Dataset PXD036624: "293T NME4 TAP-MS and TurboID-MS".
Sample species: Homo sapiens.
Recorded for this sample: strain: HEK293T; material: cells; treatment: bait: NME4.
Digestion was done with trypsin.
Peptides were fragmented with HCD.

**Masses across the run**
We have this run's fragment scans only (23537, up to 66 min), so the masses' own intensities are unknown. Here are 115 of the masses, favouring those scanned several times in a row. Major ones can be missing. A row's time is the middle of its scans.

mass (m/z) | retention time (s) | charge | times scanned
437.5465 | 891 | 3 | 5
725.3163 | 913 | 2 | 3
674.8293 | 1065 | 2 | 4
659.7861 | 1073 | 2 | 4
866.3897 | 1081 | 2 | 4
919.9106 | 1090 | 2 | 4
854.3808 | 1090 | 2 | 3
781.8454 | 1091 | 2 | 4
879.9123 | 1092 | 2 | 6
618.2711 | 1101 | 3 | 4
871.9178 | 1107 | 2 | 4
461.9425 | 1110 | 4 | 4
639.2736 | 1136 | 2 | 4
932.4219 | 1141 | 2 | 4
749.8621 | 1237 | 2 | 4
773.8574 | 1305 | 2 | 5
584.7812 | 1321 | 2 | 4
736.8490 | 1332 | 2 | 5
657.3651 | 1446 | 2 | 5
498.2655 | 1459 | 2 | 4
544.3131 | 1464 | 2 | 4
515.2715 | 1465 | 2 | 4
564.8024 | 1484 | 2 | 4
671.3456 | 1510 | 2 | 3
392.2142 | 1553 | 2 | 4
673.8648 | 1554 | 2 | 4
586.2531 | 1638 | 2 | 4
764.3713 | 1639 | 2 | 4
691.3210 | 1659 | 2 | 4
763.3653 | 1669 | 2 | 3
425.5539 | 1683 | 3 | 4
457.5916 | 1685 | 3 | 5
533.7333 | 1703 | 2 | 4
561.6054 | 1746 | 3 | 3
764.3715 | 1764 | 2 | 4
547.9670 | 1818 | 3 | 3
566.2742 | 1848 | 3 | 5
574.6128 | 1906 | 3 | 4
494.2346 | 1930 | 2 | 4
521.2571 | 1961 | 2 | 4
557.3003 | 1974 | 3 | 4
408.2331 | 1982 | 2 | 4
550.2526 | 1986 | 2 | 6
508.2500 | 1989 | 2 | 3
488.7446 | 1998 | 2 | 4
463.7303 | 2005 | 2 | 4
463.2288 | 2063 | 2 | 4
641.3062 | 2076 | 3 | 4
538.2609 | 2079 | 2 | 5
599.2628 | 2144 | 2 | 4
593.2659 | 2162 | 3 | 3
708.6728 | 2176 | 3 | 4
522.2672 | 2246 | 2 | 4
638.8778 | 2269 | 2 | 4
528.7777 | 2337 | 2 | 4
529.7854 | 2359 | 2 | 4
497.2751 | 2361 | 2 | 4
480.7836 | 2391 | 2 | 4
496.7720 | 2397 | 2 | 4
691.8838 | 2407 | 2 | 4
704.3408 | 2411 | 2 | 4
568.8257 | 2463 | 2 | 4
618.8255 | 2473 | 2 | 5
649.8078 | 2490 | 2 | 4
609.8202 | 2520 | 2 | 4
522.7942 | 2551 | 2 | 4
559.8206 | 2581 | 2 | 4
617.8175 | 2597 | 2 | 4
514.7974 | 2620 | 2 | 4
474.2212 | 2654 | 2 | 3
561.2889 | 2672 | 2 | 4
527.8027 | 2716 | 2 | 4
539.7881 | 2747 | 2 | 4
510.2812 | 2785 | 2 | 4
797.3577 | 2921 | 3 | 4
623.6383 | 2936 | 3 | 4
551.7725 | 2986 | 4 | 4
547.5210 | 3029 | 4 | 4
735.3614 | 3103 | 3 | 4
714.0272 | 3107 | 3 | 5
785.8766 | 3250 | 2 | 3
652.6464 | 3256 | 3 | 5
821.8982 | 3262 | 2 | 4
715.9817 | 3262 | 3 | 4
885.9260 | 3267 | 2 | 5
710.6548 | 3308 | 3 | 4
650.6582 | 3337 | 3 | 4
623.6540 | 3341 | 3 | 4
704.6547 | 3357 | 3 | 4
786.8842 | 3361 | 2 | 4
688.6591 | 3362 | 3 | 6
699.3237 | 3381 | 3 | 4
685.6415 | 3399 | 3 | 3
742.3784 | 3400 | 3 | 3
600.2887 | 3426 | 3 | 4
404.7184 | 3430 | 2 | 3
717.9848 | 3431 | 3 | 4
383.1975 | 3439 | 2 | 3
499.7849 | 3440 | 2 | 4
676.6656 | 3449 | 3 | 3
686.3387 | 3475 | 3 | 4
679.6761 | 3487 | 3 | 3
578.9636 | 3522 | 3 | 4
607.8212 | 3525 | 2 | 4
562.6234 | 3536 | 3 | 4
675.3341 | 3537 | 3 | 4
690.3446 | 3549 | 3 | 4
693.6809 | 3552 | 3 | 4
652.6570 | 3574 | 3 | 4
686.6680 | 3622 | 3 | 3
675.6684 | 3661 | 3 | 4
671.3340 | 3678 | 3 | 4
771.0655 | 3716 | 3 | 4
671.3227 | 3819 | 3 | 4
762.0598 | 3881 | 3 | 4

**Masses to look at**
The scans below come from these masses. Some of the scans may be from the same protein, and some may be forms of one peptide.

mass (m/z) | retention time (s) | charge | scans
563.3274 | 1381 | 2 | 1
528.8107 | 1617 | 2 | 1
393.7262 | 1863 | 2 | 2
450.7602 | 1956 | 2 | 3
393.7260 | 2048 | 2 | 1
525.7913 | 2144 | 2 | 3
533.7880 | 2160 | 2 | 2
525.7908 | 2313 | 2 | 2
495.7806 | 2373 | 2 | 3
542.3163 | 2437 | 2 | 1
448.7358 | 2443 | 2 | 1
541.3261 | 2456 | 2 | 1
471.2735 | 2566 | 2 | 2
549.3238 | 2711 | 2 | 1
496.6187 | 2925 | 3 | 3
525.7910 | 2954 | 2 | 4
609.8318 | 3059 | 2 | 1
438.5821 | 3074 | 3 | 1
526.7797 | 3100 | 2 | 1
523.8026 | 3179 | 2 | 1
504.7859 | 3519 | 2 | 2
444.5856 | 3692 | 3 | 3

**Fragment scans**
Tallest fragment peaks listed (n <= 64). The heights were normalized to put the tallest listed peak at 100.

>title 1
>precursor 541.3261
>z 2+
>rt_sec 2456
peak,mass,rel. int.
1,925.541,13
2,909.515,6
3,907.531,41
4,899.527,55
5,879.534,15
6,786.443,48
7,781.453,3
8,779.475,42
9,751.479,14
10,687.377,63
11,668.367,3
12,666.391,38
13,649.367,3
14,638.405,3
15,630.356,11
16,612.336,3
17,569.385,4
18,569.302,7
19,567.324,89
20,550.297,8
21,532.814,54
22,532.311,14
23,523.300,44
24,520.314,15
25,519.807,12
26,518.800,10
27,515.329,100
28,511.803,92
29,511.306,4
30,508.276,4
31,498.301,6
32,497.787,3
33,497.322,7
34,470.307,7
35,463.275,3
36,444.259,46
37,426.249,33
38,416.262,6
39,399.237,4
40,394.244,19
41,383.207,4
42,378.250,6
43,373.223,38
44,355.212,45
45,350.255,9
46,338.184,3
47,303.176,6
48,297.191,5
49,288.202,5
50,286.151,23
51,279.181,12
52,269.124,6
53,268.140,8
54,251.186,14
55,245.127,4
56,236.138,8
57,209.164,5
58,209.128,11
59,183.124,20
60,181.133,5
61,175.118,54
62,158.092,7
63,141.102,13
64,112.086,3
Interpretation: (+26.02)-RLVGDVIQR
Chance of being right: 90%
Other contenders: none in contention
Source protein: Nucleoside diphosphate kinase, mitochondrial (NME4, O00746)
Peak assignments: y4 at 515.329 | b5 at 567.324 | y6 at 687.377 | y8 at 899.527 | p-NH3^2 at 532.814 | y1 at 175.118 | y7 at 786.443 | b7 at 779.475 | b8 at 907.531 | b6 at 666.391 | y2-NH3 at 286.151 | b1 at 183.124 | a8 at 879.534 | a7 at 751.479 | b2-NH3 at 279.181 | y5 at 630.356 | b5-NH3 at 550.297 | y1-NH3 at 158.092 | y3 at 416.262 | y4-NH3 at 498.301 | y2 at 303.176 | b3-NH3 at 378.250 | y3-NH3 at 399.237 | b6-NH3 at 649.367 | R-NH3 immonium at 112.086

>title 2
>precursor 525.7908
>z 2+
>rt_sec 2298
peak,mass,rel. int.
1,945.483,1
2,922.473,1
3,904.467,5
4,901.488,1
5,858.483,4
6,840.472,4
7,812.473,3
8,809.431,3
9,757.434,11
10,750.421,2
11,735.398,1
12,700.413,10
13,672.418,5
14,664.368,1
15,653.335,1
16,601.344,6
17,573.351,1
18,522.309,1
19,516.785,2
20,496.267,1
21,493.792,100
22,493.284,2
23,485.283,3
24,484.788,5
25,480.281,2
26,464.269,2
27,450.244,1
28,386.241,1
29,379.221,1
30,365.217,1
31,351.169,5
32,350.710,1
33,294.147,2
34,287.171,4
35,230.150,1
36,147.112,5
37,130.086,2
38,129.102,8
Interpretation: (+26.02)-RGFTLVGM(+15.99)K
Chance of being right: 70%
Other contenders: none in contention
Source protein: Nucleoside diphosphate kinase, mitochondrial (NME4, O00746), if the peptide is right
Peak assignments: p-CH4SO^2 at 493.792 | b7 at 757.434 | b6 at 700.413 | y1-H2O at 129.102 | b5 at 601.344 | a6 at 672.418 | y3 at 351.169 | b8 at 904.467 | y1 at 147.112 | y3-CH4SO at 287.171 | b8-CH4SO at 840.472 | y1-NH3 at 130.086 | p-H2O^2 at 516.785 | y2 at 294.147 | a5 at 573.351 | y2-CH4SO at 230.150 | b7^2 at 379.221 | y6 at 664.368 | b6^2 at 350.710 | y4-CH4SO at 386.241

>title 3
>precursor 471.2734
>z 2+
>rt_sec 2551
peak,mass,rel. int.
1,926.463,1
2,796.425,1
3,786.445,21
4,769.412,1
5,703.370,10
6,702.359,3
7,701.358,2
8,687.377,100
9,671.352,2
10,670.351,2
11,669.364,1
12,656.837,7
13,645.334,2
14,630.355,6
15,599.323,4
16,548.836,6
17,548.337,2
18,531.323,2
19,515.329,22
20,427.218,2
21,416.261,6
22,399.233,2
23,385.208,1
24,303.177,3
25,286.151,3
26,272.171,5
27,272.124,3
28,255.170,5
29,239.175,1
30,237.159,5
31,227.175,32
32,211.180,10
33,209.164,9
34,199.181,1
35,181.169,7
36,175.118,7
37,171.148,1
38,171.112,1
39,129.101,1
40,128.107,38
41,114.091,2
Compared with scan 1, the neutral mass is about 140.11 Da lighter. Recurring here: that scan's y1, y2, y3, y4, y5, y6 and y7. Shifted by that mass: that scan's b5 to 427.218 (b4 here).
Interpretation: (+42.01)-LVGDVIQR
Chance of being right: 80%
Other contenders: none in contention
Source protein: Nucleoside diphosphate kinase, mitochondrial (NME4, O00746), if the peptide is right
Peak assignments: y6 at 687.377 | a1 at 128.107 | a2 at 227.175 | y4 at 515.329 | y7 at 786.445 | y1 at 175.118 | y5 at 630.355 | y3 at 416.261 | b2 at 255.170 | b2-H2O at 237.159 | y2-NH3 at 286.151 | y2 at 303.177 | internal VGD at 272.124 | y3-NH3 at 399.233 | b4 at 427.218 | y6-NH3 at 670.351 | internal GDVI at 385.208 | y6-H2O at 669.364 | y7-NH3 at 769.412

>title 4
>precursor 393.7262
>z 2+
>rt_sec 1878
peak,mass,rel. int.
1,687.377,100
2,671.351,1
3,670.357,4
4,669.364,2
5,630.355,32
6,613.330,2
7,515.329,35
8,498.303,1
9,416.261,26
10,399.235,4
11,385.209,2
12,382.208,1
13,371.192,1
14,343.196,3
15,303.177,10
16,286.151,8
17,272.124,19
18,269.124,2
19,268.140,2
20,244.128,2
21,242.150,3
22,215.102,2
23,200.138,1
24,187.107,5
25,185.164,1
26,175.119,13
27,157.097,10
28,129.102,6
Against scan 1, the neutral mass is about 295.20 Da lighter. Shared peaks include scan 1's y1, y2, y3, y4, y5 and y6. Shifted by that mass: scan 1's b5 to 272.124 (b3 here), b6 to 371.192 (b4 here).
Interpretation: VGDVIQR
Chance of being right: 99%
Other contenders: none in contention
Source protein: Nucleoside diphosphate kinase, mitochondrial (NME4, O00746)
Peak assignments: y6 at 687.377 | y4 at 515.329 | y5 at 630.355 | y3 at 416.261 | b3 at 272.124 | y1 at 175.119 | b2 at 157.097 | y2 at 303.177 | y2-NH3 at 286.151 | a2 at 129.102 | internal DV-CO at 187.107 | y3-NH3 at 399.235 | y6-NH3 at 670.357 | a4 at 343.196 | internal IQ at 242.150 | y6-H2O at 669.364 | p-NH3^2 at 385.209 | internal DV at 215.102 | y5-NH3 at 613.330 | a3 at 244.128 | y4-NH3 at 498.303 | b4 at 371.192

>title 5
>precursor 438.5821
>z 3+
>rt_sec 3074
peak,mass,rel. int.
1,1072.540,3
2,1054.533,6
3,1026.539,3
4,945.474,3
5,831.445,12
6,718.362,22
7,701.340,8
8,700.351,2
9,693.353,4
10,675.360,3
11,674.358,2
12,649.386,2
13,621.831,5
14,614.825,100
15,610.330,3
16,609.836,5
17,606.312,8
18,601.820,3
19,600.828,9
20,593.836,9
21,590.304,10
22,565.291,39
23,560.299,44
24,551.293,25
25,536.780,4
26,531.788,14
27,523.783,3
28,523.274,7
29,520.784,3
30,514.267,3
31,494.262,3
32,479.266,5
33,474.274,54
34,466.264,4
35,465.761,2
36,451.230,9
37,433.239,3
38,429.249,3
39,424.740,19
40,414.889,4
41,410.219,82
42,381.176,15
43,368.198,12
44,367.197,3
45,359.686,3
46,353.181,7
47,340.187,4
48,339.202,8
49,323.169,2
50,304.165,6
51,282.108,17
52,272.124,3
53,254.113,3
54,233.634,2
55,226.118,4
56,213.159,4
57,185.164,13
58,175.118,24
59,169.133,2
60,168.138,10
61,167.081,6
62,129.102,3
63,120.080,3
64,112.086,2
Interpretation: no reliable match

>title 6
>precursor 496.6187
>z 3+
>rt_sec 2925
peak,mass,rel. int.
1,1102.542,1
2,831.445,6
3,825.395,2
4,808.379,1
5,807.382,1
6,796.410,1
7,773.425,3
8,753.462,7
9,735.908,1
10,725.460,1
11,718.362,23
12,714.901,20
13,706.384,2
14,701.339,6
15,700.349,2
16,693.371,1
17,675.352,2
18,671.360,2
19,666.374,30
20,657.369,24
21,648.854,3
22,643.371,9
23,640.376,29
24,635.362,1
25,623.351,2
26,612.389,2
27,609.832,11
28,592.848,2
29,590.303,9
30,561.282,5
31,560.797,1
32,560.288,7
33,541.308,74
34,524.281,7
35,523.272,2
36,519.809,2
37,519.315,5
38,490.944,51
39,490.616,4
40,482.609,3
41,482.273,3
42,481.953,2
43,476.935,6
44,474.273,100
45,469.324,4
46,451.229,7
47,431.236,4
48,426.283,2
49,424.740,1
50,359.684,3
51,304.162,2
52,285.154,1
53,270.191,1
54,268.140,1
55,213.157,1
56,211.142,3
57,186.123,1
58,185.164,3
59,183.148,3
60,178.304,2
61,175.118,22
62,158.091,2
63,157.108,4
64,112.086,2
Interpretation: RLVGDVIQRFER
Chance of being right: 99%
Other contenders: none in contention
Source protein: Nucleoside diphosphate kinase, mitochondrial (NME4, O00746)
Peak assignments: y7^2 at 474.273 | b5 at 541.308 | p-NH3^3 at 490.944 | y11^2 at 666.374 | b6 at 640.376 | b11^2 at 657.369 | y5-NH3 at 718.362 | y1 at 175.118 | y10^2 at 609.832 | y4-NH3 at 590.303 | y3 at 451.229 | b5-NH3 at 524.281 | b7 at 753.462 | y6-NH3 at 831.445 | b9^2 at 519.315 | y1-H2O at 157.108 | p-H2O^3 at 490.616 | internal LV-CO at 185.164 | b11-NH3^2 at 648.854 | y5-NH3^2 at 359.684 | y1-NH3 at 158.091 | b6-NH3 at 623.351 | b4 at 426.283 | R-NH3 immonium at 112.086 | b10^2 at 592.848 | y2 at 304.162 | y8-NH3^2 at 523.272 | a7 at 725.460 | b2 at 270.191 | y6^2 at 424.740 | internal LV at 213.157

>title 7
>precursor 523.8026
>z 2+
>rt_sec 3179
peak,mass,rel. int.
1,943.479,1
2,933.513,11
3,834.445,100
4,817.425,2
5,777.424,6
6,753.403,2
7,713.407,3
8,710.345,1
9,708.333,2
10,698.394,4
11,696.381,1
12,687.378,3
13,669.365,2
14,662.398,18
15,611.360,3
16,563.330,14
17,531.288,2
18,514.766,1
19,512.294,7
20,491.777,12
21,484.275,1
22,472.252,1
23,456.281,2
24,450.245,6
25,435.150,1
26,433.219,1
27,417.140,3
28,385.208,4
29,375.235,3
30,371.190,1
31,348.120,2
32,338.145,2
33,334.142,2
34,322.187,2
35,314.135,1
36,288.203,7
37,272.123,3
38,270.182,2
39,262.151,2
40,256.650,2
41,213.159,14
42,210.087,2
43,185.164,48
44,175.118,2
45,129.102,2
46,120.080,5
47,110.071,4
Interpretation: LVGDVIQRF
Chance of being right: 99%
Other contenders: none in contention
Source protein: Nucleoside diphosphate kinase, mitochondrial (NME4, O00746)
Peak assignments: y7 at 834.445 | a2 at 185.164 | y5 at 662.398 | y4 at 563.330 | b2 at 213.159 | y8 at 933.513 | y3 at 450.245 | y6 at 777.424 | F immonium at 120.080 | b4 at 385.208 | internal VGD at 272.123 | y2 at 322.187 | y7-NH3 at 817.425 | b3 at 270.182 | a5 at 456.281 | internal VGDV at 371.190 | b5 at 484.275 | y3-NH3 at 433.219

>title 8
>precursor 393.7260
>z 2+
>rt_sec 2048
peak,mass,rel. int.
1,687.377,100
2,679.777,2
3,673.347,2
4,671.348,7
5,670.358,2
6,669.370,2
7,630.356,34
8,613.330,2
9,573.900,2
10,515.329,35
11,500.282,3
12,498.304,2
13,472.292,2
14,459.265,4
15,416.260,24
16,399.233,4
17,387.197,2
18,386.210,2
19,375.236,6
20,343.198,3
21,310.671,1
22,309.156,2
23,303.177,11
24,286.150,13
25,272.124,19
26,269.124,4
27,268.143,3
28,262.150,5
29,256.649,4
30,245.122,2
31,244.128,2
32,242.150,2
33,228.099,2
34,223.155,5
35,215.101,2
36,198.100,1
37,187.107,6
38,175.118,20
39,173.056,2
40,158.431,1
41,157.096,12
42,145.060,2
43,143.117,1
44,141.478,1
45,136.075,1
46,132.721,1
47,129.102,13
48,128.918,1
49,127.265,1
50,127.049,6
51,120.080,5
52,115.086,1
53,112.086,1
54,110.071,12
The same precursor as scan 4, but 3 min later. Shared peaks include that scan's b2, b3, y1, y2, y3, y4, y5 and y6.
Interpretation: VGDVIQR
Chance of being right: 99%
Other contenders: none in contention
Source protein: Nucleoside diphosphate kinase, mitochondrial (NME4, O00746)
Peak assignments: y6 at 687.377 | y4 at 515.329 | y5 at 630.356 | y3 at 416.260 | y1 at 175.118 | b3 at 272.124 | a2 at 129.102 | y2-NH3 at 286.150 | b2 at 157.096 | y2 at 303.177 | internal DV-CO at 187.107 | y3-NH3 at 399.233 | internal GD at 173.056 | y6-H2O at 669.370 | y5-NH3 at 613.330 | internal GD-CO at 145.060 | internal IQ at 242.150 | a3 at 244.128 | y4-NH3 at 498.304 | internal DV at 215.101 | R-NH3 immonium at 112.086

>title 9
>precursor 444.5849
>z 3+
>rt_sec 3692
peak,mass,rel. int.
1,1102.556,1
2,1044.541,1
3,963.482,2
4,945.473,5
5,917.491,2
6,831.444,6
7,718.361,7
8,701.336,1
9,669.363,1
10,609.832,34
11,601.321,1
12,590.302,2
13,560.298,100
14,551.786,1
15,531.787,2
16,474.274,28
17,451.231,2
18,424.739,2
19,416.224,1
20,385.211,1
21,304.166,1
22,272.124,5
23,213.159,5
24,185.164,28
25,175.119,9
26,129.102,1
Compared with scan 6, this peptide measures about 156.10 Da lighter. The peaks in common include that scan's y1, y3, y6^2, y7^2 and y10^2. Moved by the same mass: scan 6's b5 to 385.211 (b4 here).
Interpretation: LVGDVIQRFER
Chance of being right: 99%
Other contenders: none in contention
Source protein: Nucleoside diphosphate kinase, mitochondrial (NME4, O00746)
Peak assignments: y9^2 at 560.298 | y10^2 at 609.832 | y7^2 at 474.274 | a2 at 185.164 | y1 at 175.119 | y5-NH3 at 718.361 | y6-NH3 at 831.444 | b2 at 213.159 | internal VGD at 272.124 | y8^2 at 531.787 | y4-NH3 at 590.302 | y6^2 at 424.739 | y3 at 451.231 | y10-NH3^2 at 601.321 | y9-NH3^2 at 551.786 | y9-NH3 at 1102.556 | y6-NH3^2 at 416.224 | b4 at 385.211

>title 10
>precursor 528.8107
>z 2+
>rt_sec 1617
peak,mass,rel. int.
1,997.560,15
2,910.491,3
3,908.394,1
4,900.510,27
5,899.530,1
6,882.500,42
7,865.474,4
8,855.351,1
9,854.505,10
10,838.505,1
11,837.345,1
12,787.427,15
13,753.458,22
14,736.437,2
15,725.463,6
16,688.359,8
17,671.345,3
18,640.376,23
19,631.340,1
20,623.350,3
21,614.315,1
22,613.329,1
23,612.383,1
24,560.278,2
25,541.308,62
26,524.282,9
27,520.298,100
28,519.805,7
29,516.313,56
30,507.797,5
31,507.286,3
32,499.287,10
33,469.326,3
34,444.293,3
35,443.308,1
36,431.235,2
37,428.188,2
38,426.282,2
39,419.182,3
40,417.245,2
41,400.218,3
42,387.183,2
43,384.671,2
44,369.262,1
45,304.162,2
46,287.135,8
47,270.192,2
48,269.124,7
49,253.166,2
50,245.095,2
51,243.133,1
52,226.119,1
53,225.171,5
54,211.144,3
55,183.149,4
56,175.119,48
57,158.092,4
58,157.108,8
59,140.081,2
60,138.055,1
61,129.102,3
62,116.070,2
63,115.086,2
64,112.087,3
Relative to scan 6, the neutral mass is about 431.23 Da lighter. Shared peaks include that scan's b2, b4, b5, b6, b7 and y1.
Interpretation: RLVGDVIQ(+0.98)R
Chance of being right: 99%
Other contenders: none in contention
Source protein: Nucleoside diphosphate kinase, mitochondrial (NME4, O00746)
Peak assignments: p-NH3^2 at 520.298 | b5 at 541.308 | y4 at 516.313 | y1 at 175.119 | b8 at 882.500 | y8 at 900.510 | b6 at 640.376 | b7 at 753.458 | y7 at 787.427 | y4-NH3 at 499.287 | a8 at 854.505 | b5-NH3 at 524.282 | y1-H2O at 157.108 | y6 at 688.359 | y2-NH3 at 287.135 | p-H2O^2 at 519.805 | a7 at 725.463 | b8-NH3 at 865.474 | y1-NH3 at 158.092 | b6-NH3 at 623.350 | y3-NH3 at 400.218 | R-NH3 immonium at 112.087 | b2-NH3 at 253.166 | y2 at 304.162 | y3 at 417.245 | b7-NH3 at 736.437 | b2 at 270.192 | b4 at 426.282 | y5 at 631.340 | y5-NH3 at 614.315 | b3 at 369.262 | a6 at 612.383 | y5-H2O at 613.329 | internal IQ(+0.98) at 243.133

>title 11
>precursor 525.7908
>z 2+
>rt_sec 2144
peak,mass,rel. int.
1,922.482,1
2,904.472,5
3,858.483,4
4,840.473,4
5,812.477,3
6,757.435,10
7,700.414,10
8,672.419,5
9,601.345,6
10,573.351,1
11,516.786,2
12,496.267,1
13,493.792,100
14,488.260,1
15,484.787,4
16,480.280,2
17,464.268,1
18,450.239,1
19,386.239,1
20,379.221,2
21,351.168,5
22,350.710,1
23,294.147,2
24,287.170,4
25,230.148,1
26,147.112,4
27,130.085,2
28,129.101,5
Interpretation: (+26.02)-RGFTLVGM(+15.99)K
Chance of being right: 65%
Other contenders: none in contention
Source protein: Nucleoside diphosphate kinase, mitochondrial (NME4, O00746), if the peptide is right
Peak assignments: p-CH4SO^2 at 493.792 | b7 at 757.435 | b6 at 700.414 | b5 at 601.345 | y1-H2O at 129.101 | b8 at 904.472 | a6 at 672.419 | y3 at 351.168 | y1 at 147.112 | y3-CH4SO at 287.170 | b8-CH4SO at 840.473 | p-H2O^2 at 516.786 | y2 at 294.147 | y1-NH3 at 130.085 | b7^2 at 379.221 | a5 at 573.351 | y2-CH4SO at 230.148 | b4 at 488.260 | y4 at 450.239 | y4-CH4SO at 386.239 | b6^2 at 350.710

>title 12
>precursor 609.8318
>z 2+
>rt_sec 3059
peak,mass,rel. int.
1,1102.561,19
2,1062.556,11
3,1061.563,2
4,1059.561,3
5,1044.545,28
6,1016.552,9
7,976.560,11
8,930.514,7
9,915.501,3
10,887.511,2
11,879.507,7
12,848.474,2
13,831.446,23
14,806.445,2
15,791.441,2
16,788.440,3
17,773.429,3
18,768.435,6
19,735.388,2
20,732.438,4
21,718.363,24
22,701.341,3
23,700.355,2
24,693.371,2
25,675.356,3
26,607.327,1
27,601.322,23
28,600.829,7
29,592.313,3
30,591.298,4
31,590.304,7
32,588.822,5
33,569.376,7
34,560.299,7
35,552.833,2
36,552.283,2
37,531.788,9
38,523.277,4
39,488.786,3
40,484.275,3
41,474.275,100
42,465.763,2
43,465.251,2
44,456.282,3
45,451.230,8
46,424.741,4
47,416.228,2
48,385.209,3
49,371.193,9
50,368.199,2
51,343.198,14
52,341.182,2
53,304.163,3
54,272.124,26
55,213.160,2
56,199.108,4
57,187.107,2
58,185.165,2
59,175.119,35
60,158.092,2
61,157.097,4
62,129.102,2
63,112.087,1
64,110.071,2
Compared with scan 9, the neutral mass is about 113.08 Da lighter. The peaks in common include that scan's y1, y3, y6^2, y7^2, y8^2 and y9^2. Moved by the same mass: scan 9's b4 to 272.124 (b3 here).
Interpretation: VGDVIQRFER
Chance of being right: 99%
Other contenders: none in contention
Source protein: Nucleoside diphosphate kinase, mitochondrial (NME4, O00746)
Peak assignments: y7^2 at 474.275 | y1 at 175.119 | b9 at 1044.545 | b3 at 272.124 | y5-NH3 at 718.363 | p-NH3^2 at 601.322 | y6-NH3 at 831.446 | y9-NH3 at 1102.561 | a4 at 343.198 | b4 at 371.193 | a9 at 1016.552 | y8^2 at 531.788 | y3 at 451.230 | p-H2O^2 at 600.829 | y4-NH3 at 590.304 | y9^2 at 560.299 | y7-NH3 at 930.514 | b7 at 768.435 | y6^2 at 424.741 | y8-NH3^2 at 523.277 | b2 at 157.097 | a5 at 456.282 | y2 at 304.163 | internal GDVI at 385.209 | b8 at 915.501 | b5 at 484.275 | y5^2 at 368.199 | y5 at 735.388 | internal VI-CO at 185.165 | y6-NH3^2 at 416.228 | a2 at 129.102 | y7-NH3^2 at 465.763 | a8 at 887.511 | y1-NH3 at 158.092 | internal VI at 213.160 | y6 at 848.474 | R-NH3 immonium at 112.087 | y4 at 607.327

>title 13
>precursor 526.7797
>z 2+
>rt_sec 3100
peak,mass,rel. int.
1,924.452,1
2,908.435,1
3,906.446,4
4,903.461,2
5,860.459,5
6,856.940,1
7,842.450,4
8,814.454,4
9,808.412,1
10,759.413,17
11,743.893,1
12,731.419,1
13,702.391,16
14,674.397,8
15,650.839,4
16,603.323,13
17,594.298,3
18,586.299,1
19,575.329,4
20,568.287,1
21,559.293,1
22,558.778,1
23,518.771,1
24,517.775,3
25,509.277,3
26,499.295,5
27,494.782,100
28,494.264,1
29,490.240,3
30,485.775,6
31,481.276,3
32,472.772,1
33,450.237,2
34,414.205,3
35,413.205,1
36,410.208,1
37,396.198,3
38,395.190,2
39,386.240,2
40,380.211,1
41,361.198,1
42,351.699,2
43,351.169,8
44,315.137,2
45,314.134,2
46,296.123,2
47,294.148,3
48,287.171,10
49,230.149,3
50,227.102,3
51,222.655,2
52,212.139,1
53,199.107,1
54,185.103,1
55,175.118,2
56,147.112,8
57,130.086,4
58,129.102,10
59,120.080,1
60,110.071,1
Interpretation: (+27.99)-RGFTLVGM(+15.99)K
Chance of being right: 45%
Other contenders: RGFT(+27.99)LVGM(+15.99)K (30%)
Positional isomers that this scan does not fully resolve.
Source protein: Nucleoside diphosphate kinase, mitochondrial (NME4, O00746), if the peptide is right
Peak assignments under the best match: p-CH4SO^2 at 494.782 | b7 at 759.413 | b6 at 702.391 | b5 at 603.323 | y3-CH4SO at 287.171 | y1-H2O at 129.102 | a6 at 674.397 | y1 at 147.112 | y3 at 351.169 | b8-CH4SO at 842.450 | b8 at 906.446 | y1-NH3 at 130.086 | a5 at 575.329 | p-H2O^2 at 517.775 | y2 at 294.148 | y2-CH4SO at 230.149 | b4 at 490.240 | y4 at 450.237 | b6^2 at 351.699 | y4-CH4SO at 386.240 | b7^2 at 380.211 | a7 at 731.419 | b1 at 185.103 | F immonium at 120.080 | b5-NH3 at 586.299 | a3 at 361.198

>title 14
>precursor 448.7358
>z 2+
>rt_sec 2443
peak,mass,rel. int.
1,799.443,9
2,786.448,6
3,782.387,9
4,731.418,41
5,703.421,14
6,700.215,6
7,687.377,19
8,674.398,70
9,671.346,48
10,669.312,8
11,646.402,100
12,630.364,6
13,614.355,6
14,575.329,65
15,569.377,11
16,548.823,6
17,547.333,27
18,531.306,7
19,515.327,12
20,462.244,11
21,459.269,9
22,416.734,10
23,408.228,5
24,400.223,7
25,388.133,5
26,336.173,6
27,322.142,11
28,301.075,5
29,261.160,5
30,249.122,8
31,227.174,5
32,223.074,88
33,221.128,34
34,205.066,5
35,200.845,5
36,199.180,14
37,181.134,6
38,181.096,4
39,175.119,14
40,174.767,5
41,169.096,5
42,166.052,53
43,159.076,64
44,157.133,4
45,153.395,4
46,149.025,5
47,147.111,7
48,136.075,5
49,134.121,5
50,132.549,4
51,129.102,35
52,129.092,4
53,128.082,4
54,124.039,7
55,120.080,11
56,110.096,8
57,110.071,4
Interpretation: RGFTLVGM(+15.99)
Chance of being right: 98%
Other contenders: none in contention
Source protein: Nucleoside diphosphate kinase, mitochondrial (NME4, O00746)
Peak assignments: a6 at 646.402 | y2 at 223.074 | b6 at 674.398 | b5 at 575.329 | y2-CH4SO at 159.076 | y1 at 166.052 | b7 at 731.418 | a5 at 547.333 | a7 at 703.421 | F immonium at 120.080 | b4 at 462.244 | y3 at 322.142 | p-CH4SO^2 at 416.734

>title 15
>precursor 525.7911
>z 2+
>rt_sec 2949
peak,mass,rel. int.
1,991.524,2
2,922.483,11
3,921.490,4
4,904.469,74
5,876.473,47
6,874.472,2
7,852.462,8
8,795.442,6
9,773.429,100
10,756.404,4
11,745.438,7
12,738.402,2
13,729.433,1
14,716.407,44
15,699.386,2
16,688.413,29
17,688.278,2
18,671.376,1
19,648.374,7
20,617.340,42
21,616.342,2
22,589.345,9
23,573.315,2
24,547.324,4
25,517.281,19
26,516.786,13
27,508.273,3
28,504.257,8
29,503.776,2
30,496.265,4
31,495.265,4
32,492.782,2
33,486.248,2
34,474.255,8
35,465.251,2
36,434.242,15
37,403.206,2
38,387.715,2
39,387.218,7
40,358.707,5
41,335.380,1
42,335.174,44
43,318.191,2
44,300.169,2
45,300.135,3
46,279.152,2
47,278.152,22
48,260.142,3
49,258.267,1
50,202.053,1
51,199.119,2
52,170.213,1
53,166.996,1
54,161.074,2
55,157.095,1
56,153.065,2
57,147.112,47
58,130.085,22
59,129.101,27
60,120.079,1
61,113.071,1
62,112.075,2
Interpretation: (+42.01)-RGFTLVGMK
Chance of being right: 85%
Other contenders: none in contention
Source protein: Nucleoside diphosphate kinase, mitochondrial (NME4, O00746)
Peak assignments: b7 at 773.429 | b8 at 904.469 | y1 at 147.112 | a8 at 876.473 | b6 at 716.407 | y3 at 335.174 | b5 at 617.340 | a6 at 688.413 | y1-H2O at 129.101 | y2 at 278.152 | y1-NH3 at 130.085 | p-NH3^2 at 517.281 | y4 at 434.242 | p-H2O^2 at 516.786 | a5 at 589.345 | b4 at 504.257 | y8 at 852.462 | y6 at 648.374 | a7 at 745.438 | b7^2 at 387.218 | y7 at 795.442 | b6^2 at 358.707 | y5 at 547.324 | b7-NH3 at 756.404 | y2-H2O at 260.142 | b6-NH3 at 699.386 | b3 at 403.206 | b5-H2O^2 at 300.169 | b1 at 199.119 | b4-H2O at 486.248 | F immonium at 120.079 | internal VG at 157.095

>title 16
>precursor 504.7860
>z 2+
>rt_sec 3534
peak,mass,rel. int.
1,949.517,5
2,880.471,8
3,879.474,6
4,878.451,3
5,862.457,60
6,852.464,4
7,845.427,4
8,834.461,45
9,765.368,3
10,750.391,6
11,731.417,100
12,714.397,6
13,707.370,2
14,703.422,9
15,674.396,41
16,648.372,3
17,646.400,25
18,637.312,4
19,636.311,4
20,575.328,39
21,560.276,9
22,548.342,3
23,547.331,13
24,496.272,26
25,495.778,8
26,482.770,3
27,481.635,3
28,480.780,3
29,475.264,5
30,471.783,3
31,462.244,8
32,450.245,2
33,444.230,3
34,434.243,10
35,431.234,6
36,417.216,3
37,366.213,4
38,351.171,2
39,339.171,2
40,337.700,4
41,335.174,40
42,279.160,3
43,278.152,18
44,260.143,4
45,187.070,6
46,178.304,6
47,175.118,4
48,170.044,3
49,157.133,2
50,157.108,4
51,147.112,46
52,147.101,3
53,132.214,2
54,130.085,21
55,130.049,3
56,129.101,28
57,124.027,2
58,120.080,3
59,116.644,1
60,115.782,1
Against scan 15, this peptide measures about 42.01 Da lighter. Shared peaks include that scan's y1, y2, y3, y4, y5, y6 and y8. Shifted by that mass, divided by the ion's charge: that scan's b4 to 462.244, b5 to 575.328, b6 to 674.396, b6^2 to 337.700, b7 to 731.417.
Interpretation: RGFTLVGMK
Chance of being right: 99%
Other contenders: none in contention
Source protein: Nucleoside diphosphate kinase, mitochondrial (NME4, O00746)
Peak assignments: b7 at 731.417 | b8 at 862.457 | y1 at 147.112 | a8 at 834.461 | b6 at 674.396 | y3 at 335.174 | b5 at 575.328 | y1-H2O at 129.101 | p-NH3^2 at 496.272 | a6 at 646.400 | y1-NH3 at 130.085 | y2 at 278.152 | y5 at 547.331 | y4 at 434.243 | a7 at 703.422 | p-H2O^2 at 495.778 | b4 at 462.244 | b7-NH3 at 714.397 | b8-NH3 at 845.427 | b7^2 at 366.213 | y8 at 852.464 | b6^2 at 337.700 | y2-H2O at 260.143 | y6 at 648.372 | y4-NH3 at 417.216 | b4-H2O at 444.230 | b5-H2O^2 at 279.160 | F immonium at 120.080

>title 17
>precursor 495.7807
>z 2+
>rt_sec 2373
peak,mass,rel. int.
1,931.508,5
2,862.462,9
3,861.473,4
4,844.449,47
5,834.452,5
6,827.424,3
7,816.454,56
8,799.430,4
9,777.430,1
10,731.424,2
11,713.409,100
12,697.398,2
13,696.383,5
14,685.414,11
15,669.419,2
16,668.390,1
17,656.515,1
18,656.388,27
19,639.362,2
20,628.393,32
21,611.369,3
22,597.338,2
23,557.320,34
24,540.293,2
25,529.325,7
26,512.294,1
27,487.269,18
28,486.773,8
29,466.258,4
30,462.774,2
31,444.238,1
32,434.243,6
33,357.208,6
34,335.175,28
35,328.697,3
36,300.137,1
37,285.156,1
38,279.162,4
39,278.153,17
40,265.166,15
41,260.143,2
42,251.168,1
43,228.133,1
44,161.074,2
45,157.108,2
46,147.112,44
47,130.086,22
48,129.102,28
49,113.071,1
Interpretation: unidentified

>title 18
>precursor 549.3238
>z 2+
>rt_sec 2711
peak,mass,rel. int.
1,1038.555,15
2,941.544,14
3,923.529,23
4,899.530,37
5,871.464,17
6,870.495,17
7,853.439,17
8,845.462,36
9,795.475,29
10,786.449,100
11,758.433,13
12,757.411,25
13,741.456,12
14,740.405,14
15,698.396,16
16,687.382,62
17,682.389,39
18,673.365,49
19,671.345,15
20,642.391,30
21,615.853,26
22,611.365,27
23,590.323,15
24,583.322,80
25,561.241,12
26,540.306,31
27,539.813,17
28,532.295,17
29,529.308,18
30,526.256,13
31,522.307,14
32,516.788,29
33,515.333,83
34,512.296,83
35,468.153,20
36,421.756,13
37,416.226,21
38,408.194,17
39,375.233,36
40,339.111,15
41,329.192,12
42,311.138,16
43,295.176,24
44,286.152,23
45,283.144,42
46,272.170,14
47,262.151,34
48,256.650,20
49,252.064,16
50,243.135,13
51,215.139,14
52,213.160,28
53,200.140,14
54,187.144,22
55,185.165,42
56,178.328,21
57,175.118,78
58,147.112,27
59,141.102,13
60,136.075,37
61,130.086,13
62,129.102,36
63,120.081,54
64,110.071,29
Compared with scan 1, this peptide measures about 16.00 Da heavier. Recurring here: that scan's y1, y4, y6, y7 and y8. Shifted by that mass: scan 1's b5 to 583.322, b6 to 682.389, b7 to 795.475, b8 to 923.529.
Interpretation: (+42.01)-RLVGDVIQR
Chance of being right: 85%
Other contenders: none in contention
Source protein: Nucleoside diphosphate kinase, mitochondrial (NME4, O00746)
Peak assignments: y7 at 786.449 | y4 at 515.333 | b5 at 583.322 | y1 at 175.118 | y6 at 687.382 | b6 at 682.389 | y8 at 899.530 | b7 at 795.475 | b2-NH3 at 295.176 | b8 at 923.529 | y2-NH3 at 286.152

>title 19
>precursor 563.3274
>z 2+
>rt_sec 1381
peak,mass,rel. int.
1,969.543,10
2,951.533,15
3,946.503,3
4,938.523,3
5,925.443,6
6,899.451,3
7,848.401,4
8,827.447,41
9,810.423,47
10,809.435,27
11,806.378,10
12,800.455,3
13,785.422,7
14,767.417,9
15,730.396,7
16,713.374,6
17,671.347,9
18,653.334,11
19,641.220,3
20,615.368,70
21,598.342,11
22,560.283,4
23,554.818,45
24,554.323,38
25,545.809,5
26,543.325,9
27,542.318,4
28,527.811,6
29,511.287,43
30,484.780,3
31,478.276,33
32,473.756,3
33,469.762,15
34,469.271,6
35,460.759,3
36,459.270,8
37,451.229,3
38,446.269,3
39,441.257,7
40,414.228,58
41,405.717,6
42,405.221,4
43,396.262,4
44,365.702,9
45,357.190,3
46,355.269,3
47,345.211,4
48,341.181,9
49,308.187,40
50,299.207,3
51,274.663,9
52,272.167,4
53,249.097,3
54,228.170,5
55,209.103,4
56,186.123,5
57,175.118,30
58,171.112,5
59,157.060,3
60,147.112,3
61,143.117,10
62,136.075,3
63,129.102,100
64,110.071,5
Interpretation: AVKPDGVQRR
Chance of being right: 99%
Other contenders: none in contention
Source protein: Nucleoside diphosphate kinase, mitochondrial (NME4, O00746) (or a close relative)
Peak assignments: y5 at 615.368 | y7^2 at 414.228 | y7-NH3 at 810.423 | p-NH3^2 at 554.818 | b5 at 511.287 | y7 at 827.447 | y5^2 at 308.187 | p-H2O^2 at 554.323 | y8^2 at 478.276 | y1 at 175.118 | y7-H2O at 809.435 | y8-NH3^2 at 469.762 | b9 at 951.533 | y5-NH3 at 598.342 | internal PDGVQR at 653.334 | a2 at 143.117 | internal KPD at 341.181 | y6^2 at 365.702 | internal GVQR at 441.257 | y6 at 730.396 | y8-H2O^2 at 469.271 | y7-NH3^2 at 405.717 | y9^2 at 527.811 | y6-NH3 at 713.374 | internal VK at 228.170 | b2 at 171.112 | y7-H2O^2 at 405.221 | b4 at 396.262 | y8-NH3 at 938.523 | y6-NH3^2 at 357.190 | b3 at 299.207

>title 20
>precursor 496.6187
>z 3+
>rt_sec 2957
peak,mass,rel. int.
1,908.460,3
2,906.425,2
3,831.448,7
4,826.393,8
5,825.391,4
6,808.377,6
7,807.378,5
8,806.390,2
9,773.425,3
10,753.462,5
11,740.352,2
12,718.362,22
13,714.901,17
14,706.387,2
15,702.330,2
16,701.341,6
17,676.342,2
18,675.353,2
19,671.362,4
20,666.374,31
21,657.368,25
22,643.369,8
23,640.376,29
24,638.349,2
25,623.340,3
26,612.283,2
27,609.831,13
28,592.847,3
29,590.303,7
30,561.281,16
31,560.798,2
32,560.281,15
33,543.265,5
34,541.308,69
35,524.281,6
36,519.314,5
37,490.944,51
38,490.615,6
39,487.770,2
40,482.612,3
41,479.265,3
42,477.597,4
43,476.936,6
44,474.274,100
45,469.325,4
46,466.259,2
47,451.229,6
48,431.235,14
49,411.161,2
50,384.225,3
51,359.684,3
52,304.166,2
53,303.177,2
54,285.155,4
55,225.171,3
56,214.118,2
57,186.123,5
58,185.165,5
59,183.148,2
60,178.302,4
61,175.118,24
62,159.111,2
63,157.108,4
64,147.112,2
Same precursor as scan 6. Recurring here: scan 6's b9^2, b10^2, b11^2, y1, y3, y7^2, y10^2 and y11^2.
Interpretation: RLVGDVIQRFER
Chance of being right: 99%
Other contenders: none in contention
Source protein: Nucleoside diphosphate kinase, mitochondrial (NME4, O00746)
Peak assignments: y7^2 at 474.274 | b5 at 541.308 | p-NH3^3 at 490.944 | y11^2 at 666.374 | b6 at 640.376 | b11^2 at 657.368 | y1 at 175.118 | y5-NH3 at 718.362 | y10^2 at 609.831 | y6-NH3 at 831.448 | y4-NH3 at 590.303 | b5-NH3 at 524.281 | y3 at 451.229 | p-H2O^3 at 490.615 | b7 at 753.462 | b9^2 at 519.314 | y1-H2O at 157.108 | b10^2 at 592.847 | y5-NH3^2 at 359.684

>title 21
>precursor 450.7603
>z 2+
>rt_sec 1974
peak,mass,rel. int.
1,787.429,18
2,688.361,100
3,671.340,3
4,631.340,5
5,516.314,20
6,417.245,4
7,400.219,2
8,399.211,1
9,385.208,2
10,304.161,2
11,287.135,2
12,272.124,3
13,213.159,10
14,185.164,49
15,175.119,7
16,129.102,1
Relative to scan 10, this peptide measures about 156.10 Da lighter. The peaks in common include scan 10's y1, y2, y3, y4, y5, y6 and y7. Shifted by that mass: that scan's b3 to 213.159 (b2 here), b5 to 385.208 (b4 here).
Interpretation: LVGDVIQ(+0.98)R
Chance of being right: 99%
Other contenders: none in contention
Source protein: Nucleoside diphosphate kinase, mitochondrial (NME4, O00746)
Peak assignments: y6 at 688.361 | a2 at 185.164 | y4 at 516.314 | y7 at 787.429 | b2 at 213.159 | y1 at 175.119 | y5 at 631.340 | y3 at 417.245 | internal VGD at 272.124 | y6-NH3 at 671.340 | b4 at 385.208 | y2-NH3 at 287.135 | y2 at 304.161 | y3-NH3 at 400.219

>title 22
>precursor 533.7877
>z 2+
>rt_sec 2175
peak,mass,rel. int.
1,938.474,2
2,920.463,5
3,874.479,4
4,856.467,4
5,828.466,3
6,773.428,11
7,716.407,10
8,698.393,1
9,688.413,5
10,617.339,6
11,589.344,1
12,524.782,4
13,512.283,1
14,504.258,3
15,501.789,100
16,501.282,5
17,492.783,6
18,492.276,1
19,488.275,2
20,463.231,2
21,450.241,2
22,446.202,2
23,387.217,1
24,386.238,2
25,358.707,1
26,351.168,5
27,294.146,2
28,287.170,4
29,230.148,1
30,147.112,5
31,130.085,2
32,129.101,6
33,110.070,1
Compared with scan 15, this peptide measures about 15.99 Da heavier. The peaks in common include that scan's b4, b5, b6, b6^2, b7, b7^2 and y1. Shifted by that mass: scan 15's b8 to 920.463, y2 to 294.146, y3 to 351.168, y4 to 450.241.
Interpretation: (+42.01)-RGFTLVGM(+15.99)K
Chance of being right: 55%
Other contenders: none in contention
Source protein: Nucleoside diphosphate kinase, mitochondrial (NME4, O00746), if the peptide is right
Peak assignments: p-CH4SO^2 at 501.789 | b7 at 773.428 | b6 at 716.407 | y1-H2O at 129.101 | b5 at 617.339 | y3 at 351.168 | a6 at 688.413 | b8 at 920.463 | y1 at 147.112 | y3-CH4SO at 287.170 | b8-CH4SO at 856.467 | p-H2O^2 at 524.782 | b4 at 504.258 | y2 at 294.146 | y4 at 450.241 | y1-NH3 at 130.085 | y4-CH4SO at 386.238 | a5 at 589.344 | b7^2 at 387.217 | y2-CH4SO at 230.148 | b6^2 at 358.707 | b6-H2O at 698.393

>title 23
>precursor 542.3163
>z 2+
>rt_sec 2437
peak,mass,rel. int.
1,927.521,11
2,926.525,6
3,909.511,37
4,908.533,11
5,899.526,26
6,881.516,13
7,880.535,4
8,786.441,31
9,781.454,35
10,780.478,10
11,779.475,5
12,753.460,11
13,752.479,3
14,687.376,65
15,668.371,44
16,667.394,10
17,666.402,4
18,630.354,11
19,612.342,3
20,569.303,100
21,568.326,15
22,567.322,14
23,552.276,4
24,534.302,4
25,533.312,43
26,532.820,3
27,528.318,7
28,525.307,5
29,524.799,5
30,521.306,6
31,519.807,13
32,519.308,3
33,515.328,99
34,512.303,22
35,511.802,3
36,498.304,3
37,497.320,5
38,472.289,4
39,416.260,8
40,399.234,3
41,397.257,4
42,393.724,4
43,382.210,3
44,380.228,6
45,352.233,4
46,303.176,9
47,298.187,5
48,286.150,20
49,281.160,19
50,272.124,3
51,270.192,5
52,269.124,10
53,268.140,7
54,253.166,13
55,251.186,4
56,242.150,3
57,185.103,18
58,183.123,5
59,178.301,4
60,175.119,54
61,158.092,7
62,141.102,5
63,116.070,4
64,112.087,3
Against scan 1, this peptide measures about 1.98 Da heavier. Shared peaks include scan 1's y1, y2, y3, y4, y5, y6, y7 and y8. Shifted by that mass: that scan's b1 to 185.103, b5 to 569.303, b6 to 668.371, b7 to 781.454, b8 to 909.511.
Interpretation: (+27.99)-RLVGDVIQR
Chance of being right: 90%
Other contenders: none in contention
Source protein: Nucleoside diphosphate kinase, mitochondrial (NME4, O00746)
Peak assignments: b5 at 569.303 | y4 at 515.328 | y6 at 687.376 | y1 at 175.119 | b6 at 668.371 | p-H2O^2 at 533.312 | b8 at 909.511 | b7 at 781.454 | y7 at 786.441 | y8 at 899.526 | y2-NH3 at 286.150 | b2-NH3 at 281.160 | b1 at 185.103 | y8-H2O at 881.516 | y5 at 630.354 | a7 at 753.460 | y2 at 303.176 | y3 at 416.260 | y1-NH3 at 158.092 | b3-NH3 at 380.228 | a2 at 270.192 | b2 at 298.187 | y4-H2O at 497.320 | b3 at 397.257 | b5-NH3 at 552.276 | y7^2 at 393.724 | y3-NH3 at 399.234 | y5-H2O at 612.342 | R-NH3 immonium at 112.087 | internal VGD at 272.124 | internal IQ at 242.150 | y4-NH3 at 498.304

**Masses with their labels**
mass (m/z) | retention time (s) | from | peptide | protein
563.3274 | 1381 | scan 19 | AVKPDGVQRR | NME4 (or a close relative)
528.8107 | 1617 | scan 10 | RLVGDVIQ(+0.98)R | NME4
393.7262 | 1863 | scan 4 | VGDVIQR | NME4
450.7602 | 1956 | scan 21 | LVGDVIQ(+0.98)R | NME4
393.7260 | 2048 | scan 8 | VGDVIQR | NME4
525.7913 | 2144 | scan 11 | (+26.02)-RGFTLVGM(+15.99)K (uncertain) | NME4, if the peptide is right
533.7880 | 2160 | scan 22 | (+42.01)-RGFTLVGM(+15.99)K (uncertain) | NME4, if the peptide is right
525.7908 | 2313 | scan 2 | (+26.02)-RGFTLVGM(+15.99)K (uncertain) | NME4, if the peptide is right
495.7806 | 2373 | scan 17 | unknown | -
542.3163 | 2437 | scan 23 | (+27.99)-RLVGDVIQR | NME4
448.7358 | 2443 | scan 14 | RGFTLVGM(+15.99) | NME4
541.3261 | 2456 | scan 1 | (+26.02)-RLVGDVIQR | NME4
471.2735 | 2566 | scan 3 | (+42.01)-LVGDVIQR (uncertain) | NME4, if the peptide is right
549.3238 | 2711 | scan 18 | (+42.01)-RLVGDVIQR | NME4
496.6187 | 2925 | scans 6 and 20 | RLVGDVIQRFER | NME4
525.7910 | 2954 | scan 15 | (+42.01)-RGFTLVGMK | NME4
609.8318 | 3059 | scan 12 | VGDVIQRFER | NME4
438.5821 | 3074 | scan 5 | unknown | -
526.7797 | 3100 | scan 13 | (+27.99)-RGFTLVGM(+15.99)K (only a guess) | NME4, if the peptide is right
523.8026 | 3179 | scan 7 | LVGDVIQRF | NME4
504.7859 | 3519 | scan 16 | RGFTLVGMK | NME4
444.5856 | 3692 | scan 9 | LVGDVIQRFER | NME4

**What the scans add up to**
- Scans 1, 4, 6, 7, 8, 9, 10, 12, 14, 15, 16, 18, 19, 20, 21 and 23: 10 peptides of Nucleoside diphosphate kinase, mitochondrial (NME4, O00746). These scans cover residues 43-72 of its 187 residues. 1 of the peptides could also come from a close relative. Scans 2, 3, 11, 13 and 22 may belong here too.